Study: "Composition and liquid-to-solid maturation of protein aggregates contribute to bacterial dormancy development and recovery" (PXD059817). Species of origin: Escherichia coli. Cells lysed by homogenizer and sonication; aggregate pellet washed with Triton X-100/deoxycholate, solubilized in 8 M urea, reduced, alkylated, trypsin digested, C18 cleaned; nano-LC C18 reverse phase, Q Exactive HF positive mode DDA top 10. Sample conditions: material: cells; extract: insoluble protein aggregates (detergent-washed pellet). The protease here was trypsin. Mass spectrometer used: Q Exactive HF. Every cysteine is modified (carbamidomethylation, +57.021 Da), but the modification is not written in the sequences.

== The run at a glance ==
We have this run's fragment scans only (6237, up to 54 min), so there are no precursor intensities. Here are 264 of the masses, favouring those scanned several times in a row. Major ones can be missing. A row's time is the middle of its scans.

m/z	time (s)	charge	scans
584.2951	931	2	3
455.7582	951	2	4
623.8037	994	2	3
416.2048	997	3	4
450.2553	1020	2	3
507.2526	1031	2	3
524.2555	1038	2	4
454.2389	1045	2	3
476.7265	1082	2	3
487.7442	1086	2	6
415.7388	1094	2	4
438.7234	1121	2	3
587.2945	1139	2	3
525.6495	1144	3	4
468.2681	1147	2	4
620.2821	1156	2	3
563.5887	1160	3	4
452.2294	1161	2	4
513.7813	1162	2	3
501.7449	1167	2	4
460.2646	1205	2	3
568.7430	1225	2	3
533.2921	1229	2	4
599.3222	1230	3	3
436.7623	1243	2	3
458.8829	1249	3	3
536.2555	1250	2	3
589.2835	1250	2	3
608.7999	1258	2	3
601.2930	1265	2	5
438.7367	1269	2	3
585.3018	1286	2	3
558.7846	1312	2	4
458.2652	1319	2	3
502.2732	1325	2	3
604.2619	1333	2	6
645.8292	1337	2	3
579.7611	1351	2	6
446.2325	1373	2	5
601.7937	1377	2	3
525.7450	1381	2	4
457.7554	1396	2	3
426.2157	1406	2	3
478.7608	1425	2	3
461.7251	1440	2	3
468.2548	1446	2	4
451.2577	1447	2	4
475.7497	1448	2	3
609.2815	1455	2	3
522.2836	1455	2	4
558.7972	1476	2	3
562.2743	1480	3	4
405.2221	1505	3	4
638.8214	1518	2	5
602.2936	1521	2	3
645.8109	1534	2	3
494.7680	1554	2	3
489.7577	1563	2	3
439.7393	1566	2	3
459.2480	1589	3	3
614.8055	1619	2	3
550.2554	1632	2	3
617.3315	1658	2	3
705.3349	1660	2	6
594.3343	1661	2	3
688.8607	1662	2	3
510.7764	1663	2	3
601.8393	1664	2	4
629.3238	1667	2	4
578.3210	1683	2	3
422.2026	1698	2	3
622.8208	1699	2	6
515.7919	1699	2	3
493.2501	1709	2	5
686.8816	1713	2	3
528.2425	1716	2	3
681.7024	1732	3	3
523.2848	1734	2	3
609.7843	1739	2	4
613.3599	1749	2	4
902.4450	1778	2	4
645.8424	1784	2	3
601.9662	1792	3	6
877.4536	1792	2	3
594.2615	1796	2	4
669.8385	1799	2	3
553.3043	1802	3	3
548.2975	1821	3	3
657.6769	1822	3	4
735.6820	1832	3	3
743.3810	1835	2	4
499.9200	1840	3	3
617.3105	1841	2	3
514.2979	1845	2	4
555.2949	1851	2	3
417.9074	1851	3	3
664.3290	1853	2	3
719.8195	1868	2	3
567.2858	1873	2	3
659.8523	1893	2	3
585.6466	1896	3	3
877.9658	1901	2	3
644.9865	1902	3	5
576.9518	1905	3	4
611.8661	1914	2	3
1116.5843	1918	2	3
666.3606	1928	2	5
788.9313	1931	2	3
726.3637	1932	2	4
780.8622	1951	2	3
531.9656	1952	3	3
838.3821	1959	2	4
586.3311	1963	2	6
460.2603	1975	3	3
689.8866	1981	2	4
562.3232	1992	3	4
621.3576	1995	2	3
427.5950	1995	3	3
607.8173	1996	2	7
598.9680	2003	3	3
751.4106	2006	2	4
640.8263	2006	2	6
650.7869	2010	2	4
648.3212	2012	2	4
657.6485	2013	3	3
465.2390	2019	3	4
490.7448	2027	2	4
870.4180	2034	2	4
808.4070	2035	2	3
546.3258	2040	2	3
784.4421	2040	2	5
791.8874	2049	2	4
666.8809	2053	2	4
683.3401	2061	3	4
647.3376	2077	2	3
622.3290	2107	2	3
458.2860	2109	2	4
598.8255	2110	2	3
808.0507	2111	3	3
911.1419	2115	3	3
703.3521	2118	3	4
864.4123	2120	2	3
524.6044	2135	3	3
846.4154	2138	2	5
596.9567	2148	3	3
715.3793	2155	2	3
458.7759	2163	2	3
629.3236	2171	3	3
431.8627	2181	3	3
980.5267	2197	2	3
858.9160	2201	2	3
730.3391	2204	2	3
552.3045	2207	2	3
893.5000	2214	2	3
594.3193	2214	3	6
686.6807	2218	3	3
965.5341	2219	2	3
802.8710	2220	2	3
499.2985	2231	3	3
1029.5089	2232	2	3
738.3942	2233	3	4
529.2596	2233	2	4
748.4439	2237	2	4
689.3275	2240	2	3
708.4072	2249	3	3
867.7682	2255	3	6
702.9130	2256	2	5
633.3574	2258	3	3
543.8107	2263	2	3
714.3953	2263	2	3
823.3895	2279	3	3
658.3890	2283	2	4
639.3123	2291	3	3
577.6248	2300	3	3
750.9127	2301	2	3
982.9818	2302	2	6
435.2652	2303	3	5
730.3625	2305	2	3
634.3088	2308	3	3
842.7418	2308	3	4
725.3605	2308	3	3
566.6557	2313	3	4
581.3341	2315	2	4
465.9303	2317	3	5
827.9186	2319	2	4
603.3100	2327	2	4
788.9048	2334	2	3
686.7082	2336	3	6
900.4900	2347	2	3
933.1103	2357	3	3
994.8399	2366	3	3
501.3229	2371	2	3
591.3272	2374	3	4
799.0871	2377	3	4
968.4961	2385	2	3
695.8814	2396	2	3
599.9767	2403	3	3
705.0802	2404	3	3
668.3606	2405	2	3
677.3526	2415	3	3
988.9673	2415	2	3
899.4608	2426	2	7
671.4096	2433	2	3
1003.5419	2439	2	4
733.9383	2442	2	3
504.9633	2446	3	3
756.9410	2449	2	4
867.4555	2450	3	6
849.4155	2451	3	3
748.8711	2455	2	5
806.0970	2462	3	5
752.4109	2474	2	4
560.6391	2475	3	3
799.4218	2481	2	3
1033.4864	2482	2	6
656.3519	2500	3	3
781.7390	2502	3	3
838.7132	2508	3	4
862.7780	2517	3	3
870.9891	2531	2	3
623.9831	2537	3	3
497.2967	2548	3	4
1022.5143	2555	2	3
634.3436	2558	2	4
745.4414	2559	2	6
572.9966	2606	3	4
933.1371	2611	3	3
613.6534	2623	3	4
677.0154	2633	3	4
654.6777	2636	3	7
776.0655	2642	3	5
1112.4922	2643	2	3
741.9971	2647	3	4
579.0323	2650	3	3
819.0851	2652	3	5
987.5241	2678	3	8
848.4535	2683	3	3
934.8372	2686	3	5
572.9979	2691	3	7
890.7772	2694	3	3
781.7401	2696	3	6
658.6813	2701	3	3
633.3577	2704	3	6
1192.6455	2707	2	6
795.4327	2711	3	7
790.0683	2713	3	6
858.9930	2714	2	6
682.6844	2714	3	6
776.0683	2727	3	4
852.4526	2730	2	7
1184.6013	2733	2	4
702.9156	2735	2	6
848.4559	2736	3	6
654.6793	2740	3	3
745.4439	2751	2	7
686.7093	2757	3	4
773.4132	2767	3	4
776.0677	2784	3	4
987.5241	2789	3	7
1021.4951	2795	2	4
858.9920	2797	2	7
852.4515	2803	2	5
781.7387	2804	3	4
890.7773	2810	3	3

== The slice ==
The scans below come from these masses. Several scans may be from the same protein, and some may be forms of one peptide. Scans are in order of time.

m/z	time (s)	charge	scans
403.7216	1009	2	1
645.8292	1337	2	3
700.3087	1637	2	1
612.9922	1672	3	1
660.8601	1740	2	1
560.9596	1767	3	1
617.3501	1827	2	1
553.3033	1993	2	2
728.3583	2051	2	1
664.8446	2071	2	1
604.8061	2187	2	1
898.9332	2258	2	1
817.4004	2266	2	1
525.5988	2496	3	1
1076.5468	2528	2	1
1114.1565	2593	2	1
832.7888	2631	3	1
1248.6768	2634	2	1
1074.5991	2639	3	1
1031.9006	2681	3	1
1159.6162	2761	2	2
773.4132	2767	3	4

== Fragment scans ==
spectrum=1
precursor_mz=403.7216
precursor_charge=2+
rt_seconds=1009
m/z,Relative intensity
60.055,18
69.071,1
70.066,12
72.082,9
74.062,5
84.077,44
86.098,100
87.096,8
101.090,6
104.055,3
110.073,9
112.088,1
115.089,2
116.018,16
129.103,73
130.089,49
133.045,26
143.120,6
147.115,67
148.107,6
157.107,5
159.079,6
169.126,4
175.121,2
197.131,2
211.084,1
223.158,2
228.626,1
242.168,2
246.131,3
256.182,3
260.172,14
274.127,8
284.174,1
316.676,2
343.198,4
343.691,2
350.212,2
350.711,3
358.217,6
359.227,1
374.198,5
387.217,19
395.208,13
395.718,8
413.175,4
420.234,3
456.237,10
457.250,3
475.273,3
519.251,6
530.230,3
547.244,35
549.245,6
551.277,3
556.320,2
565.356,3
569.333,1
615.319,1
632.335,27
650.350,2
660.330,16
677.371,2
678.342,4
What each peak is: none
Possible identities: unidentified

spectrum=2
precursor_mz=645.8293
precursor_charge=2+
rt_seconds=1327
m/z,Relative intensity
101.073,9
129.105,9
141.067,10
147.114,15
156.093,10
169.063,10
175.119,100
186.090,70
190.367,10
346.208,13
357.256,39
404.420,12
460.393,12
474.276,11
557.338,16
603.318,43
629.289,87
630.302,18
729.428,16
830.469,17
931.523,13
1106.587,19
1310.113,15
What each peak is: 147.11 -> y1 +K, 357.26 -> y3 +PL, 557.34 -> y5 +AE, 729.43 -> y7 +TA, 830.47 -> y8 +T, 931.52 -> y9 +T, 186.09 -> b2 +AN, 129.11 -> y1-H2O, 169.06 -> b2-NH3
Possible identities: {"ANSSTTTAAEPLK": 0.99}
Protein: Phosphate acetyltransferase (pta, P0A9M8)

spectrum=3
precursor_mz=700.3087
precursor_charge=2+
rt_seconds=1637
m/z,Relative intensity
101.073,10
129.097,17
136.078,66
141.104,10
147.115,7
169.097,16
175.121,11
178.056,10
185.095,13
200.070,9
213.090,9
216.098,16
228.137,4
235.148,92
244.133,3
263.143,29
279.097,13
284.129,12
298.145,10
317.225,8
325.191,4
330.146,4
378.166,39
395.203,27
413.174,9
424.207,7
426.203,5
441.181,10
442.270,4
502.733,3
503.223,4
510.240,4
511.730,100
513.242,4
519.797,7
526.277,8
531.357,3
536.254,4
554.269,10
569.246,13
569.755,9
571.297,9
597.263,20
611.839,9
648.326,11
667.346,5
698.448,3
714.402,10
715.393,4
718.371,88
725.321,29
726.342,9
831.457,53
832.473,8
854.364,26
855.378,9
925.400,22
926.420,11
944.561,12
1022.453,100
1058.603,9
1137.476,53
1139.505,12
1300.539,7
What each peak is: 175.12 -> y1 +R, 395.20 -> y3 +GY, 597.26 -> y5 +SD, 725.32 -> y6 +Q, 854.36 -> y7 +E, 925.40 -> y8 +A, 1022.45 -> y9 +P, 511.73 -> y9 2+, 1137.48 -> y10 +D, 569.25 -> y10 2+, 1300.54 -> y11 +Y, 378.17 -> b3 +VYD, 169.10 -> PA internal, 216.10 -> QS internal, 279.10 -> YD internal, 136.08 -> immonium Y
Possible identities: {"VYDPAEQSDGYR": 0.99}
Protein: Uncharacterized protein YeaO (yeaO, P76243)

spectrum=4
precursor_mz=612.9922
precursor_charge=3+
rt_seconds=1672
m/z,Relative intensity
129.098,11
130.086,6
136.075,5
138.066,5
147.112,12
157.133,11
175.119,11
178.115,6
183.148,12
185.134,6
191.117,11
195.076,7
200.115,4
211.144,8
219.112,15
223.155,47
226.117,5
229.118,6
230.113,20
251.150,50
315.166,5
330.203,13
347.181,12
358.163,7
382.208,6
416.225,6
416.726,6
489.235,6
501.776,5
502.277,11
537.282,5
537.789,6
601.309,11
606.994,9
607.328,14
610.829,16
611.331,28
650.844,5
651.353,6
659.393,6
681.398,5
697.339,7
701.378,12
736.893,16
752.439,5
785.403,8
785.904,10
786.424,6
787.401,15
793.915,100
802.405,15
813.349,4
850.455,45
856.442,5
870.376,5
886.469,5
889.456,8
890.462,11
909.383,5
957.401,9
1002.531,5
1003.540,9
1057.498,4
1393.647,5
What each peak is: 175.12 -> y1 +R, 659.39 -> y5, 330.20 -> y5 2+, 416.23 -> y7 2+ +GD, 701.38 -> y12 2+, 736.89 -> y13 2+ +A, 793.92 -> y14 2+ +N, 850.46 -> y15 2+ +L, 251.15 -> b2 +HL, 537.28 -> b5 +NAT, 1057.50 -> y9-NH3, 785.40 -> y14-NH3 2+, 347.18 -> b3-H2O, 223.16 -> a2, 606.99 -> prec-H2O 3+, 229.12 -> DI internal, 416.73 -> y7 2+ isotope, 607.33 -> prec-H2O 3+ isotope, 785.90 -> y14-NH3 2+ isotope
Possible identities: {"HLNATIINEGDINTRR": 0.99}
Protein: Phosphate acetyltransferase (pta, P0A9M8)

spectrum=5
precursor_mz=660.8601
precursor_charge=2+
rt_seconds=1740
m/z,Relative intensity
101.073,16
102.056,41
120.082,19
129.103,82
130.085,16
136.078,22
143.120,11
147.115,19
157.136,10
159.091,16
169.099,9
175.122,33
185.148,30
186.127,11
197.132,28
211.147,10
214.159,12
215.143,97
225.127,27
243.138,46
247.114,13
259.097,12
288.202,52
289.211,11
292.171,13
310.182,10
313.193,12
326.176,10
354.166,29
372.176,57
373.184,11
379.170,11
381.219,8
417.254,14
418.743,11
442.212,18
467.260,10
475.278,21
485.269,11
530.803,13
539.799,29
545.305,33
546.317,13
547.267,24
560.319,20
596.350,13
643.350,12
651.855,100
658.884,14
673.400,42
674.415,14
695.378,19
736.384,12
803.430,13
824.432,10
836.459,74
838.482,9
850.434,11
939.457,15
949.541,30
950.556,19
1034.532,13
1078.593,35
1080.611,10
What each peak is: 175.12 -> y1 +R, 288.20 -> y2 +L, 545.31 -> y4 +QE, 673.40 -> y5 +K, 836.46 -> y6 +Y, 418.74 -> y6 2+, 949.54 -> y7 +I, 475.28 -> y7 2+, 1078.59 -> y8 +E, 539.80 -> y8 2+, 596.35 -> y9 2+ +I, 243.14 -> b2 +EI, 372.18 -> b3 +E, 485.27 -> b4 +I, 530.80 -> y8-H2O 2+, 225.13 -> b2-H2O, 354.17 -> b3-H2O, 102.06 -> a1, 215.14 -> a2, 651.86 -> prec-H2O 2+, 101.07 -> immonium Q, 136.08 -> immonium Y
Possible identities: {"EIEIYKQELR": 0.99}
Protein: Phosphoenolpyruvate-protein phosphotransferase (ptsI, P08839)

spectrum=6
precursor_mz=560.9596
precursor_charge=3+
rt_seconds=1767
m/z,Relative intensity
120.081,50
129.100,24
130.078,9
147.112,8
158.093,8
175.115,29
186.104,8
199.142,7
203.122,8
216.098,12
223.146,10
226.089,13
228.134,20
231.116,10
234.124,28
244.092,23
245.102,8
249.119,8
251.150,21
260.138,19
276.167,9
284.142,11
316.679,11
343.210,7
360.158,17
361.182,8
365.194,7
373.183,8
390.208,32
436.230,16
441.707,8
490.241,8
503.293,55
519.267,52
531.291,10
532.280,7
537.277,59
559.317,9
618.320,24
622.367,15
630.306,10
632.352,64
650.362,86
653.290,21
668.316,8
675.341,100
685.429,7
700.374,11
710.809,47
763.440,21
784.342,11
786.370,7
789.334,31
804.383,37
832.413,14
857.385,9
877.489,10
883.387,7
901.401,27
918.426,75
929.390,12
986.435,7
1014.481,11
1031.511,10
Compared with scan 4, this peptide measures about 156.10 Da lighter. Recurring here: scan 4's b2 and b5. Moved by the same mass: that scan's y5 to 503.29 (y4 here).
What each peak is: 276.17 -> y2 +TR, 390.21 -> y3 +N, 503.29 -> y4 +I, 618.32 -> y5 +D, 675.34 -> y6 +G, 804.38 -> y7 +E, 918.43 -> y8 +N, 1031.51 -> y9 +I, 251.15 -> b2 +HL, 365.19 -> b3 +N, 436.23 -> b4 +A, 537.28 -> b5 +T, 650.36 -> b6 +I, 763.44 -> b7 +I, 877.49 -> b8 +N, 532.28 -> b10 2+ +EG, 158.09 -> y1-NH3, 373.18 -> y3-NH3, 786.37 -> y7-H2O, 901.40 -> y8-NH3, 1014.48 -> y9-NH3, 519.27 -> b5-H2O, 260.14 -> b5-H2O 2+, 632.35 -> b6-H2O, 316.68 -> b6-H2O 2+, 622.37 -> a6, 216.10 -> NT internal, 228.13 -> LN internal, 244.09 -> NE internal
Possible identities: {"HLNATIINEGDINTR": 0.99}
Protein: Phosphate acetyltransferase (pta, P0A9M8)

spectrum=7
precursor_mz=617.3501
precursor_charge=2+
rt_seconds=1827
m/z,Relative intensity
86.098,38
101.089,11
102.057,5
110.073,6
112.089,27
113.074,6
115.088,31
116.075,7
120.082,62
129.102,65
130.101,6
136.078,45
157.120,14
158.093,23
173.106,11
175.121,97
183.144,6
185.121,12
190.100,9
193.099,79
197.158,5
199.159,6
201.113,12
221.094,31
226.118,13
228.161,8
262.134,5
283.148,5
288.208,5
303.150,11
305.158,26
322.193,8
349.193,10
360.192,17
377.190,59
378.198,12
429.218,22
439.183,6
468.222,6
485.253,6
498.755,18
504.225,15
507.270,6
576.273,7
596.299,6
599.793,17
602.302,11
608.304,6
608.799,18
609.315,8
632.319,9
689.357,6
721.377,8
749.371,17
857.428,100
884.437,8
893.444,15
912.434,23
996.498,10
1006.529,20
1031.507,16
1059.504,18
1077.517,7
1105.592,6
What each peak is: 175.12 -> y1 +R, 576.27 -> y6, 689.36 -> y7 +I, 893.44 -> y9 +GF, 1006.53 -> y10 +L, 1105.59 -> y11 +V, 158.09 -> y1-NH3, 86.10 -> immonium L/I, 120.08 -> immonium F
Possible identities: {"KVLGFITDAGGR": 0.99}
Protein: Phosphoenolpyruvate-protein phosphotransferase (ptsI, P08839)
Further peaks fit a co-eluting peptide: GYRPQFYFR (2+, m/z 617.31): 377.19 -> b3, 602.30 -> b5, 632.32 -> y4, 749.37 -> b6, 857.43 -> y6, 912.43 -> b7, 1059.50 -> b8

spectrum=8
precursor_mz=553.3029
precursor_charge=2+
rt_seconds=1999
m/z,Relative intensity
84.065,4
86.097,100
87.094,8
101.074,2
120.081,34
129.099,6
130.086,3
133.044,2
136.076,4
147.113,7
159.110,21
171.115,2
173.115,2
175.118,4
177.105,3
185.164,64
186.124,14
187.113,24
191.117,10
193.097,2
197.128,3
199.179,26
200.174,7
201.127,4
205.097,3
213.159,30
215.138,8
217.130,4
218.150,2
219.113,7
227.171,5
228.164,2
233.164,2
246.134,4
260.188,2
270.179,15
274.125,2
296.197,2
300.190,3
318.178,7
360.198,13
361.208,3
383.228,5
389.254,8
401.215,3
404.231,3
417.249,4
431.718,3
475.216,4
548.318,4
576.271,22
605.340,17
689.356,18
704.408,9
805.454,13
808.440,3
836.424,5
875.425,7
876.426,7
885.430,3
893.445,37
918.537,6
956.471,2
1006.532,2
Against scan 7, this peptide measures about 128.09 Da lighter. Recurring here: that scan's y1, y6, y7, y9 and y10.
What each peak is: 175.12 -> y1 +R, 360.20 -> y4 +AGG, 576.27 -> y6 +TD, 689.36 -> y7 +I, 836.42 -> y8 +F, 893.45 -> y9 +G, 1006.53 -> y10 +L, 213.16 -> b2 +VL, 270.18 -> b3 +G, 417.25 -> b4 +F, 876.43 -> y9-NH3, 185.16 -> a2, 389.25 -> a4, 197.13 -> IT-H2O internal, 205.10 -> GF internal, 215.14 -> IT internal, 318.18 -> LGF internal, 86.10 -> immonium L/I, 120.08 -> immonium F
Possible identities: {"VLGFITDAGGR": 0.99}
Protein: Phosphoenolpyruvate-protein phosphotransferase (ptsI, P08839)

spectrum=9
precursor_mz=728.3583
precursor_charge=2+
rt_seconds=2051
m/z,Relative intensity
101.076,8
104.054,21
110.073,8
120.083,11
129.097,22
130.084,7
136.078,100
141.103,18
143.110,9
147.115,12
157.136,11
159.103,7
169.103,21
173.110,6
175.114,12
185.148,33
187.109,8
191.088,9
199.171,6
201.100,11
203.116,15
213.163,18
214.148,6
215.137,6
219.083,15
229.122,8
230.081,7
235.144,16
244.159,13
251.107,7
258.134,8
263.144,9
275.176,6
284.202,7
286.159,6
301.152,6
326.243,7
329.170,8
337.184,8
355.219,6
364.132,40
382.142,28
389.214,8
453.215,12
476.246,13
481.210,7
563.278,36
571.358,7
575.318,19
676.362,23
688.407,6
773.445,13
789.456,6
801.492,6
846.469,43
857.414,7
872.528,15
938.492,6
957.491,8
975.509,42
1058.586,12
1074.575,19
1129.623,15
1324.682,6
What each peak is: 147.12 -> y1 +K, 275.18 -> y2 +Q, 389.21 -> y3 +N, 476.25 -> y4 +S, 563.28 -> y5 +S, 676.36 -> y6 +L, 789.46 -> y7 +L, 846.47 -> y8 +G, 975.51 -> y9 +E, 1074.58 -> y10 +V, 1324.68 -> y12 +SY, 219.08 -> b2 +MS, 382.14 -> b3 +Y, 481.21 -> b4 +V, 130.08 -> y1-NH3, 957.49 -> y9-H2O, 364.13 -> b3-H2O, 191.09 -> a2, 453.22 -> a4, 104.05 -> immonium M, 136.08 -> immonium Y
Possible identities: {"MSYVEGLLSSNQK": 0.99}
Protein: Phosphate acetyltransferase (pta, P0A9M8)

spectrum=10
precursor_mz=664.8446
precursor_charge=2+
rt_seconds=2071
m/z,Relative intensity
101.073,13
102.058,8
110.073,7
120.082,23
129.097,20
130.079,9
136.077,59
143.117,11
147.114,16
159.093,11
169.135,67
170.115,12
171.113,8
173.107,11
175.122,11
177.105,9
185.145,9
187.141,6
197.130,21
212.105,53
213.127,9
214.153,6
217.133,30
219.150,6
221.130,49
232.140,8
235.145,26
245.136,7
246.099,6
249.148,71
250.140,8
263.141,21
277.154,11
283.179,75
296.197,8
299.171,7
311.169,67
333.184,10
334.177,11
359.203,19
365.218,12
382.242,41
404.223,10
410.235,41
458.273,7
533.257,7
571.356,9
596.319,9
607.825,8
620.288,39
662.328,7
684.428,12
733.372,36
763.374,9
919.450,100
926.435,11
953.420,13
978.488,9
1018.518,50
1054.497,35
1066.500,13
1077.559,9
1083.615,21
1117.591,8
What each peak is: 147.11 -> y1 +K, 533.26 -> y5, 620.29 -> y6 +S, 733.37 -> y7 +L, 919.45 -> y8 +W, 1018.52 -> y9 +V, 1117.59 -> y10 +V, 607.83 -> y11 2+ +P, 212.11 -> b3 +GGP, 311.17 -> b4 +V, 410.24 -> b5 +V, 596.32 -> b6 +W, 283.18 -> a4, 382.24 -> a5, 296.20 -> PVV internal, 159.09 -> immonium W
Possible identities: {"GGPVVWLSEADAK": 0.99}
Protein: Respiratory nitrate reductase 1 alpha chain (narG, P09152)
Further peaks fit a co-eluting peptide: IMGGADVILVPSR (2+, m/z 664.37): 359.20 -> y3, 458.27 -> y4, 571.36 -> y5, 1083.62 -> y11

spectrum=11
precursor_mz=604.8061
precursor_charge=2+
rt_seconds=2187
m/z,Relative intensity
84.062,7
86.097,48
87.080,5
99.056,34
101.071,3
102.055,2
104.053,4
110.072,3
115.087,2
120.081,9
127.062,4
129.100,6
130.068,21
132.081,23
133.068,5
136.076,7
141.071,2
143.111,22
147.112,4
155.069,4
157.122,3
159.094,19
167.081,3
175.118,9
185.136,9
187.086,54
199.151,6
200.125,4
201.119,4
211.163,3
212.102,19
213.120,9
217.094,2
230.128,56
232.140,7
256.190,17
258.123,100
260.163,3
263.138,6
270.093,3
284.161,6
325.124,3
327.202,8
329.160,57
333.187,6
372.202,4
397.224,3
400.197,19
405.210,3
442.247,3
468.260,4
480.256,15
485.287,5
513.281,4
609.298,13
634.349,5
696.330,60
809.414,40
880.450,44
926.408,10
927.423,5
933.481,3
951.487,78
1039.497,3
What each peak is: 175.12 -> y1 +R, 232.14 -> y2 +G, 333.19 -> y3 +T, 480.26 -> y4 +F, 609.30 -> y5 +E, 696.33 -> y6 +S, 809.41 -> y7 +L, 405.21 -> y7 2+, 880.45 -> y8 +A, 951.49 -> y9 +A, 258.12 -> b2 +AW, 329.16 -> b3 +A, 400.20 -> b4 +A, 513.28 -> b5 +L, 933.48 -> y9-H2O, 230.13 -> a2, 372.20 -> a4, 485.29 -> a5, 442.25 -> WAAL internal, 86.10 -> immonium L/I, 102.06 -> immonium E, 120.08 -> immonium F, 159.09 -> immonium W
Possible identities: {"AWAALSEFTGR": 0.99}
Protein: Respiratory nitrate reductase 1 alpha chain (narG, P09152)

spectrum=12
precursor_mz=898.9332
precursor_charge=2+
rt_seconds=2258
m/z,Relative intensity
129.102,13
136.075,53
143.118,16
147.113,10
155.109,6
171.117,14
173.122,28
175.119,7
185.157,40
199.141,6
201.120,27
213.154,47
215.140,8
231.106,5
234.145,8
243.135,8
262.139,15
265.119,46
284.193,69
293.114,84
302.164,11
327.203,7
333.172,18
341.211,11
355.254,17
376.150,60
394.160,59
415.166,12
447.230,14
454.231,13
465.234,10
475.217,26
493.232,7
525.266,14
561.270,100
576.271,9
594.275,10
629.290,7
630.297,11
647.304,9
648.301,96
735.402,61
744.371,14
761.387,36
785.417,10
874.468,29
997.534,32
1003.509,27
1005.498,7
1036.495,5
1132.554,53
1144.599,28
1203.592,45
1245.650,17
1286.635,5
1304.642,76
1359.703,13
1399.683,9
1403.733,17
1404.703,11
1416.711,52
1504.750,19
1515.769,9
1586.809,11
What each peak is: 147.11 -> y1 +K, 262.14 -> y2 +D, 333.17 -> y3 +A, 561.27 -> y5 +PM, 648.30 -> y6 +S, 761.39 -> y7 +L, 874.47 -> y8 +L, 1003.51 -> y9 +E, 1132.55 -> y10 +E, 1203.59 -> y11 +A, 1304.64 -> y12 +T, 1504.75 -> y14 +TV, 293.11 -> b2 +YE, 394.16 -> b3 +T, 493.23 -> b4 +V, 594.28 -> b5 +T, 1036.50 -> b9, 129.10 -> y1-H2O, 630.30 -> y6-H2O, 744.37 -> y7-NH3, 1286.64 -> y12-H2O, 376.15 -> b3-H2O, 475.22 -> b4-H2O, 576.27 -> b5-H2O, 647.30 -> b6-H2O, 265.12 -> a2, 465.23 -> a4, 215.14 -> EL-CO internal, 243.14 -> EL internal, 415.17 -> PMAD internal, 136.08 -> immonium Y
Possible identities: {"YETVTAEELLSPMADK": 0.99}
Protein: Respiratory nitrate reductase 1 alpha chain (narG, P09152)

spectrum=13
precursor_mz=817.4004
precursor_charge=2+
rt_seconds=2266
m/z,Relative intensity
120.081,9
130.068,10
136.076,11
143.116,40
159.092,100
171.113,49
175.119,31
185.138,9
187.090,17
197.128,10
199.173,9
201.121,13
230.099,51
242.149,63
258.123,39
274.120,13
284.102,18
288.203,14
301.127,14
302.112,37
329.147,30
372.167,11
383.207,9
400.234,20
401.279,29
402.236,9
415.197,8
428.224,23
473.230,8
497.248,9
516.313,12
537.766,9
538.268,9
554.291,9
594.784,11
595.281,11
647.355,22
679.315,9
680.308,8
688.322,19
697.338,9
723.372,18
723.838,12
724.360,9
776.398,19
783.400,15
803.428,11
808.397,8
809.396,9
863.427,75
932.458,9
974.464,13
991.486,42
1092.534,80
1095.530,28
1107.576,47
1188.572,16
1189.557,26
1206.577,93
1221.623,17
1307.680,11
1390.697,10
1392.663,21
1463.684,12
What each peak is: 175.12 -> y1 +R, 288.20 -> y2 +L, 516.31 -> y4 +DL, 647.36 -> y5 +M, 776.40 -> y6 +E, 863.43 -> y7 +S, 991.49 -> y8 +Q, 1092.53 -> y9 +T, 1206.58 -> y10 +N, 1392.66 -> y11 +W, 1463.68 -> y12 +A, 171.11 -> b2 +GI, 242.15 -> b3 +A, 428.22 -> b4 +W, 974.46 -> y8-NH3, 537.77 -> y9-H2O 2+, 1188.57 -> y10-H2O, 1189.56 -> y10-NH3, 594.78 -> y10-H2O 2+, 595.28 -> y10-NH3 2+, 688.32 -> y11-NH3 2+, 723.84 -> y12-NH3 2+, 143.12 -> a2, 400.23 -> a4, 808.40 -> prec-H2O 2+, 258.12 -> AW internal, 301.13 -> WN internal, 372.17 -> AWN internal, 159.09 -> immonium W, 538.27 -> y9-H2O 2+ isotope
Possible identities: {"GIAWNTQSEMDLLR": 0.99}
Protein: Respiratory nitrate reductase 1 alpha chain (narG, P09152)

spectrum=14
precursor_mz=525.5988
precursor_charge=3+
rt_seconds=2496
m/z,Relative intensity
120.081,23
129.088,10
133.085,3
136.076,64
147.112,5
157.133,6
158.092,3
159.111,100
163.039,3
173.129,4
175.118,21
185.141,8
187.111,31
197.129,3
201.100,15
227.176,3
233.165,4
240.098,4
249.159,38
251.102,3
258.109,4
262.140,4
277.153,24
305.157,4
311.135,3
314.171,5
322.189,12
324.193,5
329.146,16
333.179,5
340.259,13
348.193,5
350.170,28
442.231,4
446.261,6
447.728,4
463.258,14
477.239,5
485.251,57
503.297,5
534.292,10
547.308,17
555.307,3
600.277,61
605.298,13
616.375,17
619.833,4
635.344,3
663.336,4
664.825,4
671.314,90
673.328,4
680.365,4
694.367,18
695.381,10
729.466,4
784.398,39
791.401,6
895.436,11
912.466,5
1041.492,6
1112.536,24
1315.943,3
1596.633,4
What each peak is: 175.12 -> y1 +R, 322.19 -> y2 +F, 485.25 -> y3 +Y, 600.28 -> y4 +D, 671.31 -> y5 +A, 784.40 -> y6 +L, 912.47 -> y7 +Q, 1041.49 -> y8 +E, 1112.54 -> y9 +A, 187.11 -> b2 +SV, 350.17 -> b3 +Y, 463.26 -> b4 +I, 534.29 -> b5 +A, 663.34 -> b6 +E, 791.40 -> b7 +Q, 158.09 -> y1-NH3, 305.16 -> y2-NH3, 895.44 -> y7-NH3, 447.73 -> y7-H2O 2+, 159.11 -> a2, 635.34 -> a6, 240.10 -> EQ-H2O internal, 249.16 -> YI-CO internal, 258.11 -> EQ internal, 277.15 -> YI internal, 311.14 -> AEQ-H2O internal, 314.17 -> IAE internal, 329.15 -> AEQ internal, 348.19 -> YIA internal, 442.23 -> IAEQ internal, 120.08 -> immonium F, 136.08 -> immonium Y
Possible identities: {"SVYIAEQLADYFR": 0.99}
Protein: RNase adapter protein RapZ (rapZ, P0A896)

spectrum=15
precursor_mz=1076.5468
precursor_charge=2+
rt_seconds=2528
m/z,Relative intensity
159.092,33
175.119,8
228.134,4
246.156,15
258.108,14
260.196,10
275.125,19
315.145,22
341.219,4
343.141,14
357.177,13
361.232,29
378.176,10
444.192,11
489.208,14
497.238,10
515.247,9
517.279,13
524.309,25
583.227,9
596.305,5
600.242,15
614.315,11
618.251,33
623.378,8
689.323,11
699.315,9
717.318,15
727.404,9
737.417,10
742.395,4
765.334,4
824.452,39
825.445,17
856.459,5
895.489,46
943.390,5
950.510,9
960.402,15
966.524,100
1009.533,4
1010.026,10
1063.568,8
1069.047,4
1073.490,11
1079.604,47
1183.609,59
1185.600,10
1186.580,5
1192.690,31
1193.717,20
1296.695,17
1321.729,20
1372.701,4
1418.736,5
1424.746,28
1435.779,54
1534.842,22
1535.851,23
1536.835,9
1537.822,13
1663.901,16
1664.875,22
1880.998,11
What each peak is: 260.20 -> y2 +IK, 524.31 -> y4 +YT, 623.38 -> y5 +V, 737.42 -> y6 +N, 824.45 -> y7 +S, 895.49 -> y8 +A, 966.52 -> y9 +A, 1079.60 -> y10 +I, 1192.69 -> y11 +L, 1321.73 -> y12 +E, 1435.78 -> y13 +N, 1534.84 -> y14 +V, 1663.90 -> y15 +E, 489.21 -> b4, 618.25 -> b5 +E, 717.32 -> b6 +V, 960.40 -> b8 +NE, 1073.49 -> b9 +L, 1186.58 -> b10 +I, 1418.74 -> y13-NH3, 343.14 -> b3-H2O, 600.24 -> b5-H2O, 699.32 -> b6-H2O, 689.32 -> a6, 258.11 -> QE internal, 315.15 -> WQ internal, 357.18 -> QEV internal, 159.09 -> immonium W, 1535.85 -> y14 isotope
Possible identities: {"SSWQEVNELIAASNVYTIK": 0.99}
Protein: Respiratory nitrate reductase 1 alpha chain (narG, P09152)

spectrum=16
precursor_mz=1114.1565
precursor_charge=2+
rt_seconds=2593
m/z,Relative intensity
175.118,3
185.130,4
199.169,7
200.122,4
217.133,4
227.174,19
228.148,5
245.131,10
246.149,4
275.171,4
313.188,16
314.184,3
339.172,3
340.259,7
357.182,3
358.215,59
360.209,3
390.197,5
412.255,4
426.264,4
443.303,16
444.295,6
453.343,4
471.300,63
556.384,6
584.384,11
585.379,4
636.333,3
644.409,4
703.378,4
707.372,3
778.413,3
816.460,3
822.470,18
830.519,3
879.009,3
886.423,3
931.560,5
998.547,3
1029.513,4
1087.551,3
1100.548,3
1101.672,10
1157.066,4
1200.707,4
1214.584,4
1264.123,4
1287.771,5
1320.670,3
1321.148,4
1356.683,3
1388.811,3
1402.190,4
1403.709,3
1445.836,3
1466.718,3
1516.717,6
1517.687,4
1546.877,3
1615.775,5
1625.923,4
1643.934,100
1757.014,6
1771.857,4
What each peak is: 175.12 -> y1 +R, 444.30 -> y4 +GVI, 644.41 -> y6 +SL, 830.52 -> y8 +SV, 931.56 -> y9 +T, 1101.67 -> y11 +GL, 1287.77 -> y13 +SV, 1388.81 -> y14 +T, 1445.84 -> y15 +G, 1546.88 -> y16 +T, 1643.93 -> y17 +P, 822.47 -> y17 2+, 1757.01 -> y18 +I, 879.01 -> y18 2+, 227.17 -> b2 +II, 358.22 -> b3 +M, 471.30 -> b4 +L, 584.38 -> b5 +I, 1625.92 -> y17-H2O, 443.30 -> a4, 245.13 -> IM internal
Possible identities: {"IIMLIPTGTSVGLTSVSLGVIR": 0.99}
Protein: Phosphate acetyltransferase (pta, P0A9M8)
Further peaks fit a co-eluting peptide: IAQVQYLVDGLEEIGVVCQQAGGHAAFVDAGK (3+, m/z 1114.90): 185.13 -> b2, 275.17 -> y3, 313.19 -> b3, 390.20 -> y4, 412.26 -> b4, 636.33 -> y6, 703.38 -> b6, 707.37 -> y7, 778.41 -> y8, 816.46 -> b7, 1029.51 -> y11, 1100.55 -> y12, 1771.86 -> y18

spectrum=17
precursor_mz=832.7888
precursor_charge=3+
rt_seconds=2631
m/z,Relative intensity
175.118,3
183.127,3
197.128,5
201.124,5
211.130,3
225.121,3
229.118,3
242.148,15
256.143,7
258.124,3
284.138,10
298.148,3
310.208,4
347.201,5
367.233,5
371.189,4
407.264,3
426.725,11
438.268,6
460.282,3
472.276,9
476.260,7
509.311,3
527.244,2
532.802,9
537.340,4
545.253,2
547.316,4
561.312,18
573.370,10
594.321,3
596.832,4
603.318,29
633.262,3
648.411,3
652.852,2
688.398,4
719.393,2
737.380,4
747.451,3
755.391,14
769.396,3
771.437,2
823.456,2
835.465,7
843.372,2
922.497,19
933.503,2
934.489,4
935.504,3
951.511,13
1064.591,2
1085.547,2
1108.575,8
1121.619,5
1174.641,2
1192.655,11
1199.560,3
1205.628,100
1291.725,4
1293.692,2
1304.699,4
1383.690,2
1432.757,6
What each peak is: 175.12 -> y1 +R, 347.20 -> y3 +AT, 460.28 -> y4 +I, 573.37 -> y5 +L, 688.40 -> y6 +D, 835.47 -> y7 +F, 922.50 -> y8 +S, 1108.58 -> y9 +W, 1205.63 -> y10 +P, 603.32 -> y10 2+, 1304.70 -> y11 +V, 652.85 -> y11 2+, 1432.76 -> y13 +GA, 242.15 -> b2 +LQ, 371.19 -> b3 +E, 545.25 -> b5 +SS, 755.39 -> b7 +PL, 951.51 -> b9 +PV, 1064.59 -> b10 +L, 1121.62 -> b11 +G, 1192.66 -> b12 +A, 1291.73 -> b13 +V, 225.12 -> b2-NH3, 527.24 -> b5-H2O, 737.38 -> b7-H2O, 933.50 -> b9-H2O, 934.49 -> b9-NH3, 1174.64 -> b12-H2O, 197.13 -> PV internal, 201.12 -> DL-CO internal, 229.12 -> DL internal, 256.14 -> PW-CO internal, 284.14 -> PW internal, 367.23 -> PVLG internal, 407.26 -> PLPV internal, 438.27 -> PVLGA internal, 537.34 -> PVLGAV internal, 633.26 -> PWSFD internal
Possible identities: {"LQESSPLPVLGAVPWSFDLIATR": 0.99}
Protein: Phosphate acetyltransferase (pta, P0A9M8)

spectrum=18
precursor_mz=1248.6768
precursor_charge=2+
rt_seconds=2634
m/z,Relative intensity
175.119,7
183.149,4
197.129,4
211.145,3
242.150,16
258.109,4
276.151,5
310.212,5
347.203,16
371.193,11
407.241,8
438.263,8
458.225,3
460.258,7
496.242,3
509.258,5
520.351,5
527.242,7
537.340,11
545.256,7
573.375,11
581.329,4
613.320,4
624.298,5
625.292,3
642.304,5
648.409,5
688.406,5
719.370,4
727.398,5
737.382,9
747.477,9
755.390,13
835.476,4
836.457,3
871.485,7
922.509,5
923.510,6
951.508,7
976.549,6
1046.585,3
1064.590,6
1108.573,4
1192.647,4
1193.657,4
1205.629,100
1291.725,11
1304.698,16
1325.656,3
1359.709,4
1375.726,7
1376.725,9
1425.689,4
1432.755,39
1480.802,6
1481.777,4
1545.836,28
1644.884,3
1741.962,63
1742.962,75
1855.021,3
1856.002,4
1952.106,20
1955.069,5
The same neutral mass as scan 17, at another charge and at about the same time. Shared peaks include that scan's y5, y6, y7, y8, y9, y10, y11 and y13.
What each peak is: 175.12 -> y1 +R, 347.20 -> y3 +AT, 573.38 -> y5 +LI, 688.41 -> y6 +D, 835.48 -> y7 +F, 922.51 -> y8 +S, 1108.57 -> y9 +W, 1205.63 -> y10 +P, 1304.70 -> y11 +V, 1375.73 -> y12 +A, 1432.76 -> y13 +G, 1545.84 -> y14 +L, 1644.88 -> y15 +V, 1741.96 -> y16 +P, 871.49 -> y16 2+, 1855.02 -> y17 +L, 1952.11 -> y18 +P, 976.55 -> y18 2+, 242.15 -> b2 +LQ, 371.19 -> b3 +E, 458.23 -> b4 +S, 545.26 -> b5 +S, 642.30 -> b6 +P, 755.39 -> b7 +L, 951.51 -> b9 +PV, 1064.59 -> b10 +L, 1192.65 -> b12 +GA, 1291.73 -> b13 +V, 527.24 -> b5-H2O, 624.30 -> b6-H2O, 625.29 -> b6-NH3, 737.38 -> b7-H2O, 1046.59 -> b10-H2O, 727.40 -> a7, 183.15 -> PL-CO internal, 197.13 -> PV internal, 211.15 -> PL internal, 258.11 -> QE internal, 310.21 -> LPV internal, 520.35 -> PLPVL internal, 537.34 -> PVLGAV internal, 923.51 -> y8 isotope, 1193.66 -> b12 isotope, 1376.73 -> y12 isotope, 1742.96 -> y16 isotope
Possible identities: {"LQESSPLPVLGAVPWSFDLIATR": 0.99}
Protein: Phosphate acetyltransferase (pta, P0A9M8)

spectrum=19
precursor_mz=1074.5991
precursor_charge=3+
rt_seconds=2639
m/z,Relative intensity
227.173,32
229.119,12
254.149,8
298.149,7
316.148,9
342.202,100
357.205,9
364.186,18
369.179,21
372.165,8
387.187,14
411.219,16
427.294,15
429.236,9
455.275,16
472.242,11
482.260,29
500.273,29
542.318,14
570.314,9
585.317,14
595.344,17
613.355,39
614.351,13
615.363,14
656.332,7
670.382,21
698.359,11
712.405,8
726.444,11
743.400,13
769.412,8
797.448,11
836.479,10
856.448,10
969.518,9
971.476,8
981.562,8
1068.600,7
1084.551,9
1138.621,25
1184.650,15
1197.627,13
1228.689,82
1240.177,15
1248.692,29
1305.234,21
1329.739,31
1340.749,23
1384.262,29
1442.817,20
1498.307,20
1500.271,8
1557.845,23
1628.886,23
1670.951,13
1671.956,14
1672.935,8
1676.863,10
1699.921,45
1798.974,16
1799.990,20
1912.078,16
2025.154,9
What each peak is: 1228.69 -> y11, 1329.74 -> y12 +T, 1442.82 -> y13 +L, 1557.85 -> y14 +D, 1628.89 -> y15 +A, 1699.92 -> y16 +A, 1798.97 -> y17 +V, 1912.08 -> y18 +L, 2025.15 -> y19 +I, 1184.65 -> y22 2+ +DEV, 1248.69 -> y23 2+ +Q, 1305.23 -> y24 2+ +I, 1340.75 -> y25 2+ +A, 1384.26 -> y26 2+ +S, 1498.31 -> y28 2+ +DL, 227.17 -> b2 +II, 342.20 -> b3 +D, 542.32 -> b5 +LS, 613.36 -> b6 +A, 726.44 -> b7 +I, 969.52 -> b9 +QD, 1197.63 -> b11 +EV, 1240.18 -> y23-NH3 2+, 595.34 -> b6-H2O, 836.48 -> b8-H2O, 1068.60 -> prec-H2O 3+, 229.12 -> ID internal, 316.15 -> DLS internal, 387.19 -> DLSA internal, 429.24 -> IDLS internal, 1799.99 -> y17 isotope
Possible identities: {"IIDLSAIQDEVILVAADLTPSETAQLNLKK": 0.99}
Protein: Phosphoenolpyruvate-protein phosphotransferase (ptsI, P08839)

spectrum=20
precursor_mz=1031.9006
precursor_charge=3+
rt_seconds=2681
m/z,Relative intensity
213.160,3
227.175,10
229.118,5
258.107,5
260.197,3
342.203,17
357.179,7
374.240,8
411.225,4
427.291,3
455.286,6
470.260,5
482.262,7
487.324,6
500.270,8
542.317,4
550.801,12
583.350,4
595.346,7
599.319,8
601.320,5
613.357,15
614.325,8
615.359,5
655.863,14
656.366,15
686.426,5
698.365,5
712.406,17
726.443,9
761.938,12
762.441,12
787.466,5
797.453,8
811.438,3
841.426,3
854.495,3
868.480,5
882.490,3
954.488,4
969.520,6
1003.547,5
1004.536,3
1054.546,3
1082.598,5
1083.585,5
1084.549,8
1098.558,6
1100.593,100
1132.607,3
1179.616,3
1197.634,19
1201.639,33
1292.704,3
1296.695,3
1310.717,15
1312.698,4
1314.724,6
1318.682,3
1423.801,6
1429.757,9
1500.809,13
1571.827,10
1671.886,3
Relative to scan 19, the neutral mass is about 128.10 Da lighter. Shared peaks include that scan's b2, b3, b5, b6, b7, b9 and b11. Shifted by that mass: that scan's y11 to 1100.59 (y10 here), y12 to 1201.64 (y11 here), y13 to 1314.72 (y12 here), y14 to 1429.76 (y13 here), y16 to 1571.83 (y15 here).
What each peak is: 260.20 -> y2 +LK, 374.24 -> y3 +N, 487.32 -> y4 +L, 787.47 -> y7 +TAQ, 1003.55 -> y9 +SE, 1100.59 -> y10 +P, 550.80 -> y10 2+, 1201.64 -> y11 +T, 601.32 -> y11 2+, 1314.72 -> y12 +L, 1429.76 -> y13 +D, 1571.83 -> y15 +AA, 227.18 -> b2 +II, 342.20 -> b3 +D, 455.29 -> b4 +L, 542.32 -> b5 +S, 613.36 -> b6 +A, 726.44 -> b7 +I, 854.50 -> b8 +Q, 969.52 -> b9 +D, 1098.56 -> b10 +E, 1197.63 -> b11 +V, 1310.72 -> b12 +I, 1423.80 -> b13 +L, 595.35 -> b6-H2O, 1179.62 -> b11-H2O, 1292.70 -> b12-H2O, 427.29 -> a4, 213.16 -> VI internal, 229.12 -> ID internal, 258.11 -> AAD internal, 357.18 -> IQD internal
Possible identities: {"IIDLSAIQDEVILVAADLTPSETAQLNLK": 0.99}
Protein: Phosphoenolpyruvate-protein phosphotransferase (ptsI, P08839)

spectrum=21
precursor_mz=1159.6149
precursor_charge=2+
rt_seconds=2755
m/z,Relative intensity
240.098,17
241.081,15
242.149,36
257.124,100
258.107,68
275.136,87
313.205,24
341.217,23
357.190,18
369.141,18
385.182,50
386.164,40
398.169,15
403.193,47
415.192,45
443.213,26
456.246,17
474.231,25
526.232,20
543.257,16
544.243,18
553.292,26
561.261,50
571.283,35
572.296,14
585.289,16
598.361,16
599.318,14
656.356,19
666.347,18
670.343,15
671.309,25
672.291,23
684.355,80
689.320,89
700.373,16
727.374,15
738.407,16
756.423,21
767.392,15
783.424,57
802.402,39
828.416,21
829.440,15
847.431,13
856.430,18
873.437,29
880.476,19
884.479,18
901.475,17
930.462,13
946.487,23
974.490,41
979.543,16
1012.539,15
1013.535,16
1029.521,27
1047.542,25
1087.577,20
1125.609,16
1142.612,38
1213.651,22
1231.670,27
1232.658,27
What each peak is: 275.14 -> y2 +QQ, 403.19 -> y3 +Q, 474.23 -> y4 +A, 561.26 -> y5 +S, 689.32 -> y6 +Q, 802.40 -> y7 +I, 873.44 -> y8 +A, 974.49 -> y9 +T, 1087.58 -> y10 +L, 242.15 -> b3 +GAL, 341.22 -> b4 +V, 456.25 -> b5 +D, 684.36 -> b7 +DI, 783.42 -> b8 +V, 946.49 -> b9 +Y, 1047.54 -> b10 +T, 1231.67 -> b12 +IA, 257.12 -> y2-H2O, 258.11 -> y2-NH3, 385.18 -> y3-H2O, 386.16 -> y3-NH3, 543.26 -> y5-H2O, 544.24 -> y5-NH3, 671.31 -> y6-H2O, 672.29 -> y6-NH3, 856.43 -> y8-NH3, 666.35 -> b7-H2O, 1029.52 -> b10-H2O, 1142.61 -> b11-H2O, 1213.65 -> b12-H2O, 656.36 -> a7, 415.19 -> QSAQ internal, 443.21 -> LVDD internal
Possible identities: {"GALVDDIVYTIALTAIQSAQQQ": 0.99}
Protein: Phosphate acetyltransferase (pta, P0A9M8)

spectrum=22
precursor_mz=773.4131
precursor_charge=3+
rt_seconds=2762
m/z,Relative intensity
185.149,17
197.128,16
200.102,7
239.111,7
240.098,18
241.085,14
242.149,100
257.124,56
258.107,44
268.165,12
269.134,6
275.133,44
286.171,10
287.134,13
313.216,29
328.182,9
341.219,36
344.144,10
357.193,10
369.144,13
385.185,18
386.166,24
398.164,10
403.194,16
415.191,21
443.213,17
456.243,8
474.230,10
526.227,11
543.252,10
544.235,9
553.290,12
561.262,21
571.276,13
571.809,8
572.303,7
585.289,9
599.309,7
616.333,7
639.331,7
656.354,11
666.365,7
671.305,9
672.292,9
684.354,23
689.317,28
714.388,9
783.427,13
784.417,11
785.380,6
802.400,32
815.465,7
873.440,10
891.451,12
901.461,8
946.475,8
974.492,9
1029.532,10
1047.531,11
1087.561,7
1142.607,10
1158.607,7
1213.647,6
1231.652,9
Same neutral mass as scan 21, at another charge and at about the same time. The peaks in common include that scan's y3, y4, y5, y6, y7, y8, y9 and y10.
What each peak is: 275.13 -> y2 +QQ, 403.19 -> y3 +Q, 474.23 -> y4 +A, 561.26 -> y5 +S, 689.32 -> y6 +Q, 802.40 -> y7 +I, 873.44 -> y8 +A, 974.49 -> y9 +T, 1087.56 -> y10 +L, 1158.61 -> y11 +A, 242.15 -> b3 +GAL, 341.22 -> b4 +V, 456.24 -> b5 +D, 571.28 -> b6 +D, 684.35 -> b7 +I, 783.43 -> b8 +V, 946.48 -> b9 +Y, 1047.53 -> b10 +T, 1231.65 -> b12 +IA, 257.12 -> y2-H2O, 258.11 -> y2-NH3, 385.19 -> y3-H2O, 386.17 -> y3-NH3, 543.25 -> y5-H2O, 544.24 -> y5-NH3, 671.31 -> y6-H2O, 672.29 -> y6-NH3, 785.38 -> y7-NH3, 1029.53 -> b10-H2O, 1142.61 -> b11-H2O, 1213.65 -> b12-H2O, 656.35 -> a7, 200.10 -> AQ internal, 287.13 -> QSA internal, 344.14 -> DDI internal, 415.19 -> QSAQ internal, 443.21 -> LVDD internal
Possible identities: {"GALVDDIVYTIALTAIQSAQQQ": 0.99}
Protein: Phosphate acetyltransferase (pta, P0A9M8)

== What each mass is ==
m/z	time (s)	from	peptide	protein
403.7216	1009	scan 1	unknown	-
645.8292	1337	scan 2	ANSSTTTAAEPLK	pta
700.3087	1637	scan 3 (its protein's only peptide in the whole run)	VYDPAEQSDGYR	yeaO (rests on one peptide)
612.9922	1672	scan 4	HLNATIINEGDINTRR	pta
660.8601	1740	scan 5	EIEIYKQELR	ptsI
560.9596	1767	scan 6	HLNATIINEGDINTR	pta
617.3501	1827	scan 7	KVLGFITDAGGR	ptsI
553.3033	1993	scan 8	VLGFITDAGGR	ptsI
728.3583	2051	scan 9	MSYVEGLLSSNQK	pta
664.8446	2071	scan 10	GGPVVWLSEADAK	narG
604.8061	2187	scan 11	AWAALSEFTGR	narG
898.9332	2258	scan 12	YETVTAEELLSPMADK	narG
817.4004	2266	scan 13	GIAWNTQSEMDLLR	narG
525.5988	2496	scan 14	SVYIAEQLADYFR	rapZ
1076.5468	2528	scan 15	SSWQEVNELIAASNVYTIK	narG
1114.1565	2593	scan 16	IIMLIPTGTSVGLTSVSLGVIR	pta
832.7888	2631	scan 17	LQESSPLPVLGAVPWSFDLIATR	pta
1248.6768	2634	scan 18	LQESSPLPVLGAVPWSFDLIATR	pta
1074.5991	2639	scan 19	IIDLSAIQDEVILVAADLTPSETAQLNLKK	ptsI
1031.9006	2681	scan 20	IIDLSAIQDEVILVAADLTPSETAQLNLK	ptsI
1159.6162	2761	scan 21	GALVDDIVYTIALTAIQSAQQQ	pta
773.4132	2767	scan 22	GALVDDIVYTIALTAIQSAQQQ	pta

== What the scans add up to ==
- Scans 2, 4, 6, 9, 16, 17, 18, 21 and 22: 7 peptides of Phosphate acetyltransferase (pta, P0A9M8). These scans cover residues 4-25, 59-84, 209-231, 238-253 and 693-714 of its 714 residues.
- Scans 5, 7, 8, 19 and 20: 5 peptides of Phosphoenolpyruvate-protein phosphotransferase (ptsI, P08839). These scans cover residues 146-186 and 405-414 of its 575 residues.
- Scans 10, 11, 12, 13 and 15: 5 peptides of Respiratory nitrate reductase 1 alpha chain (narG, P09152). These scans cover residues 161-179, 621-636, 916-929, 971-981 and 1114-1126 of its 1247 residues.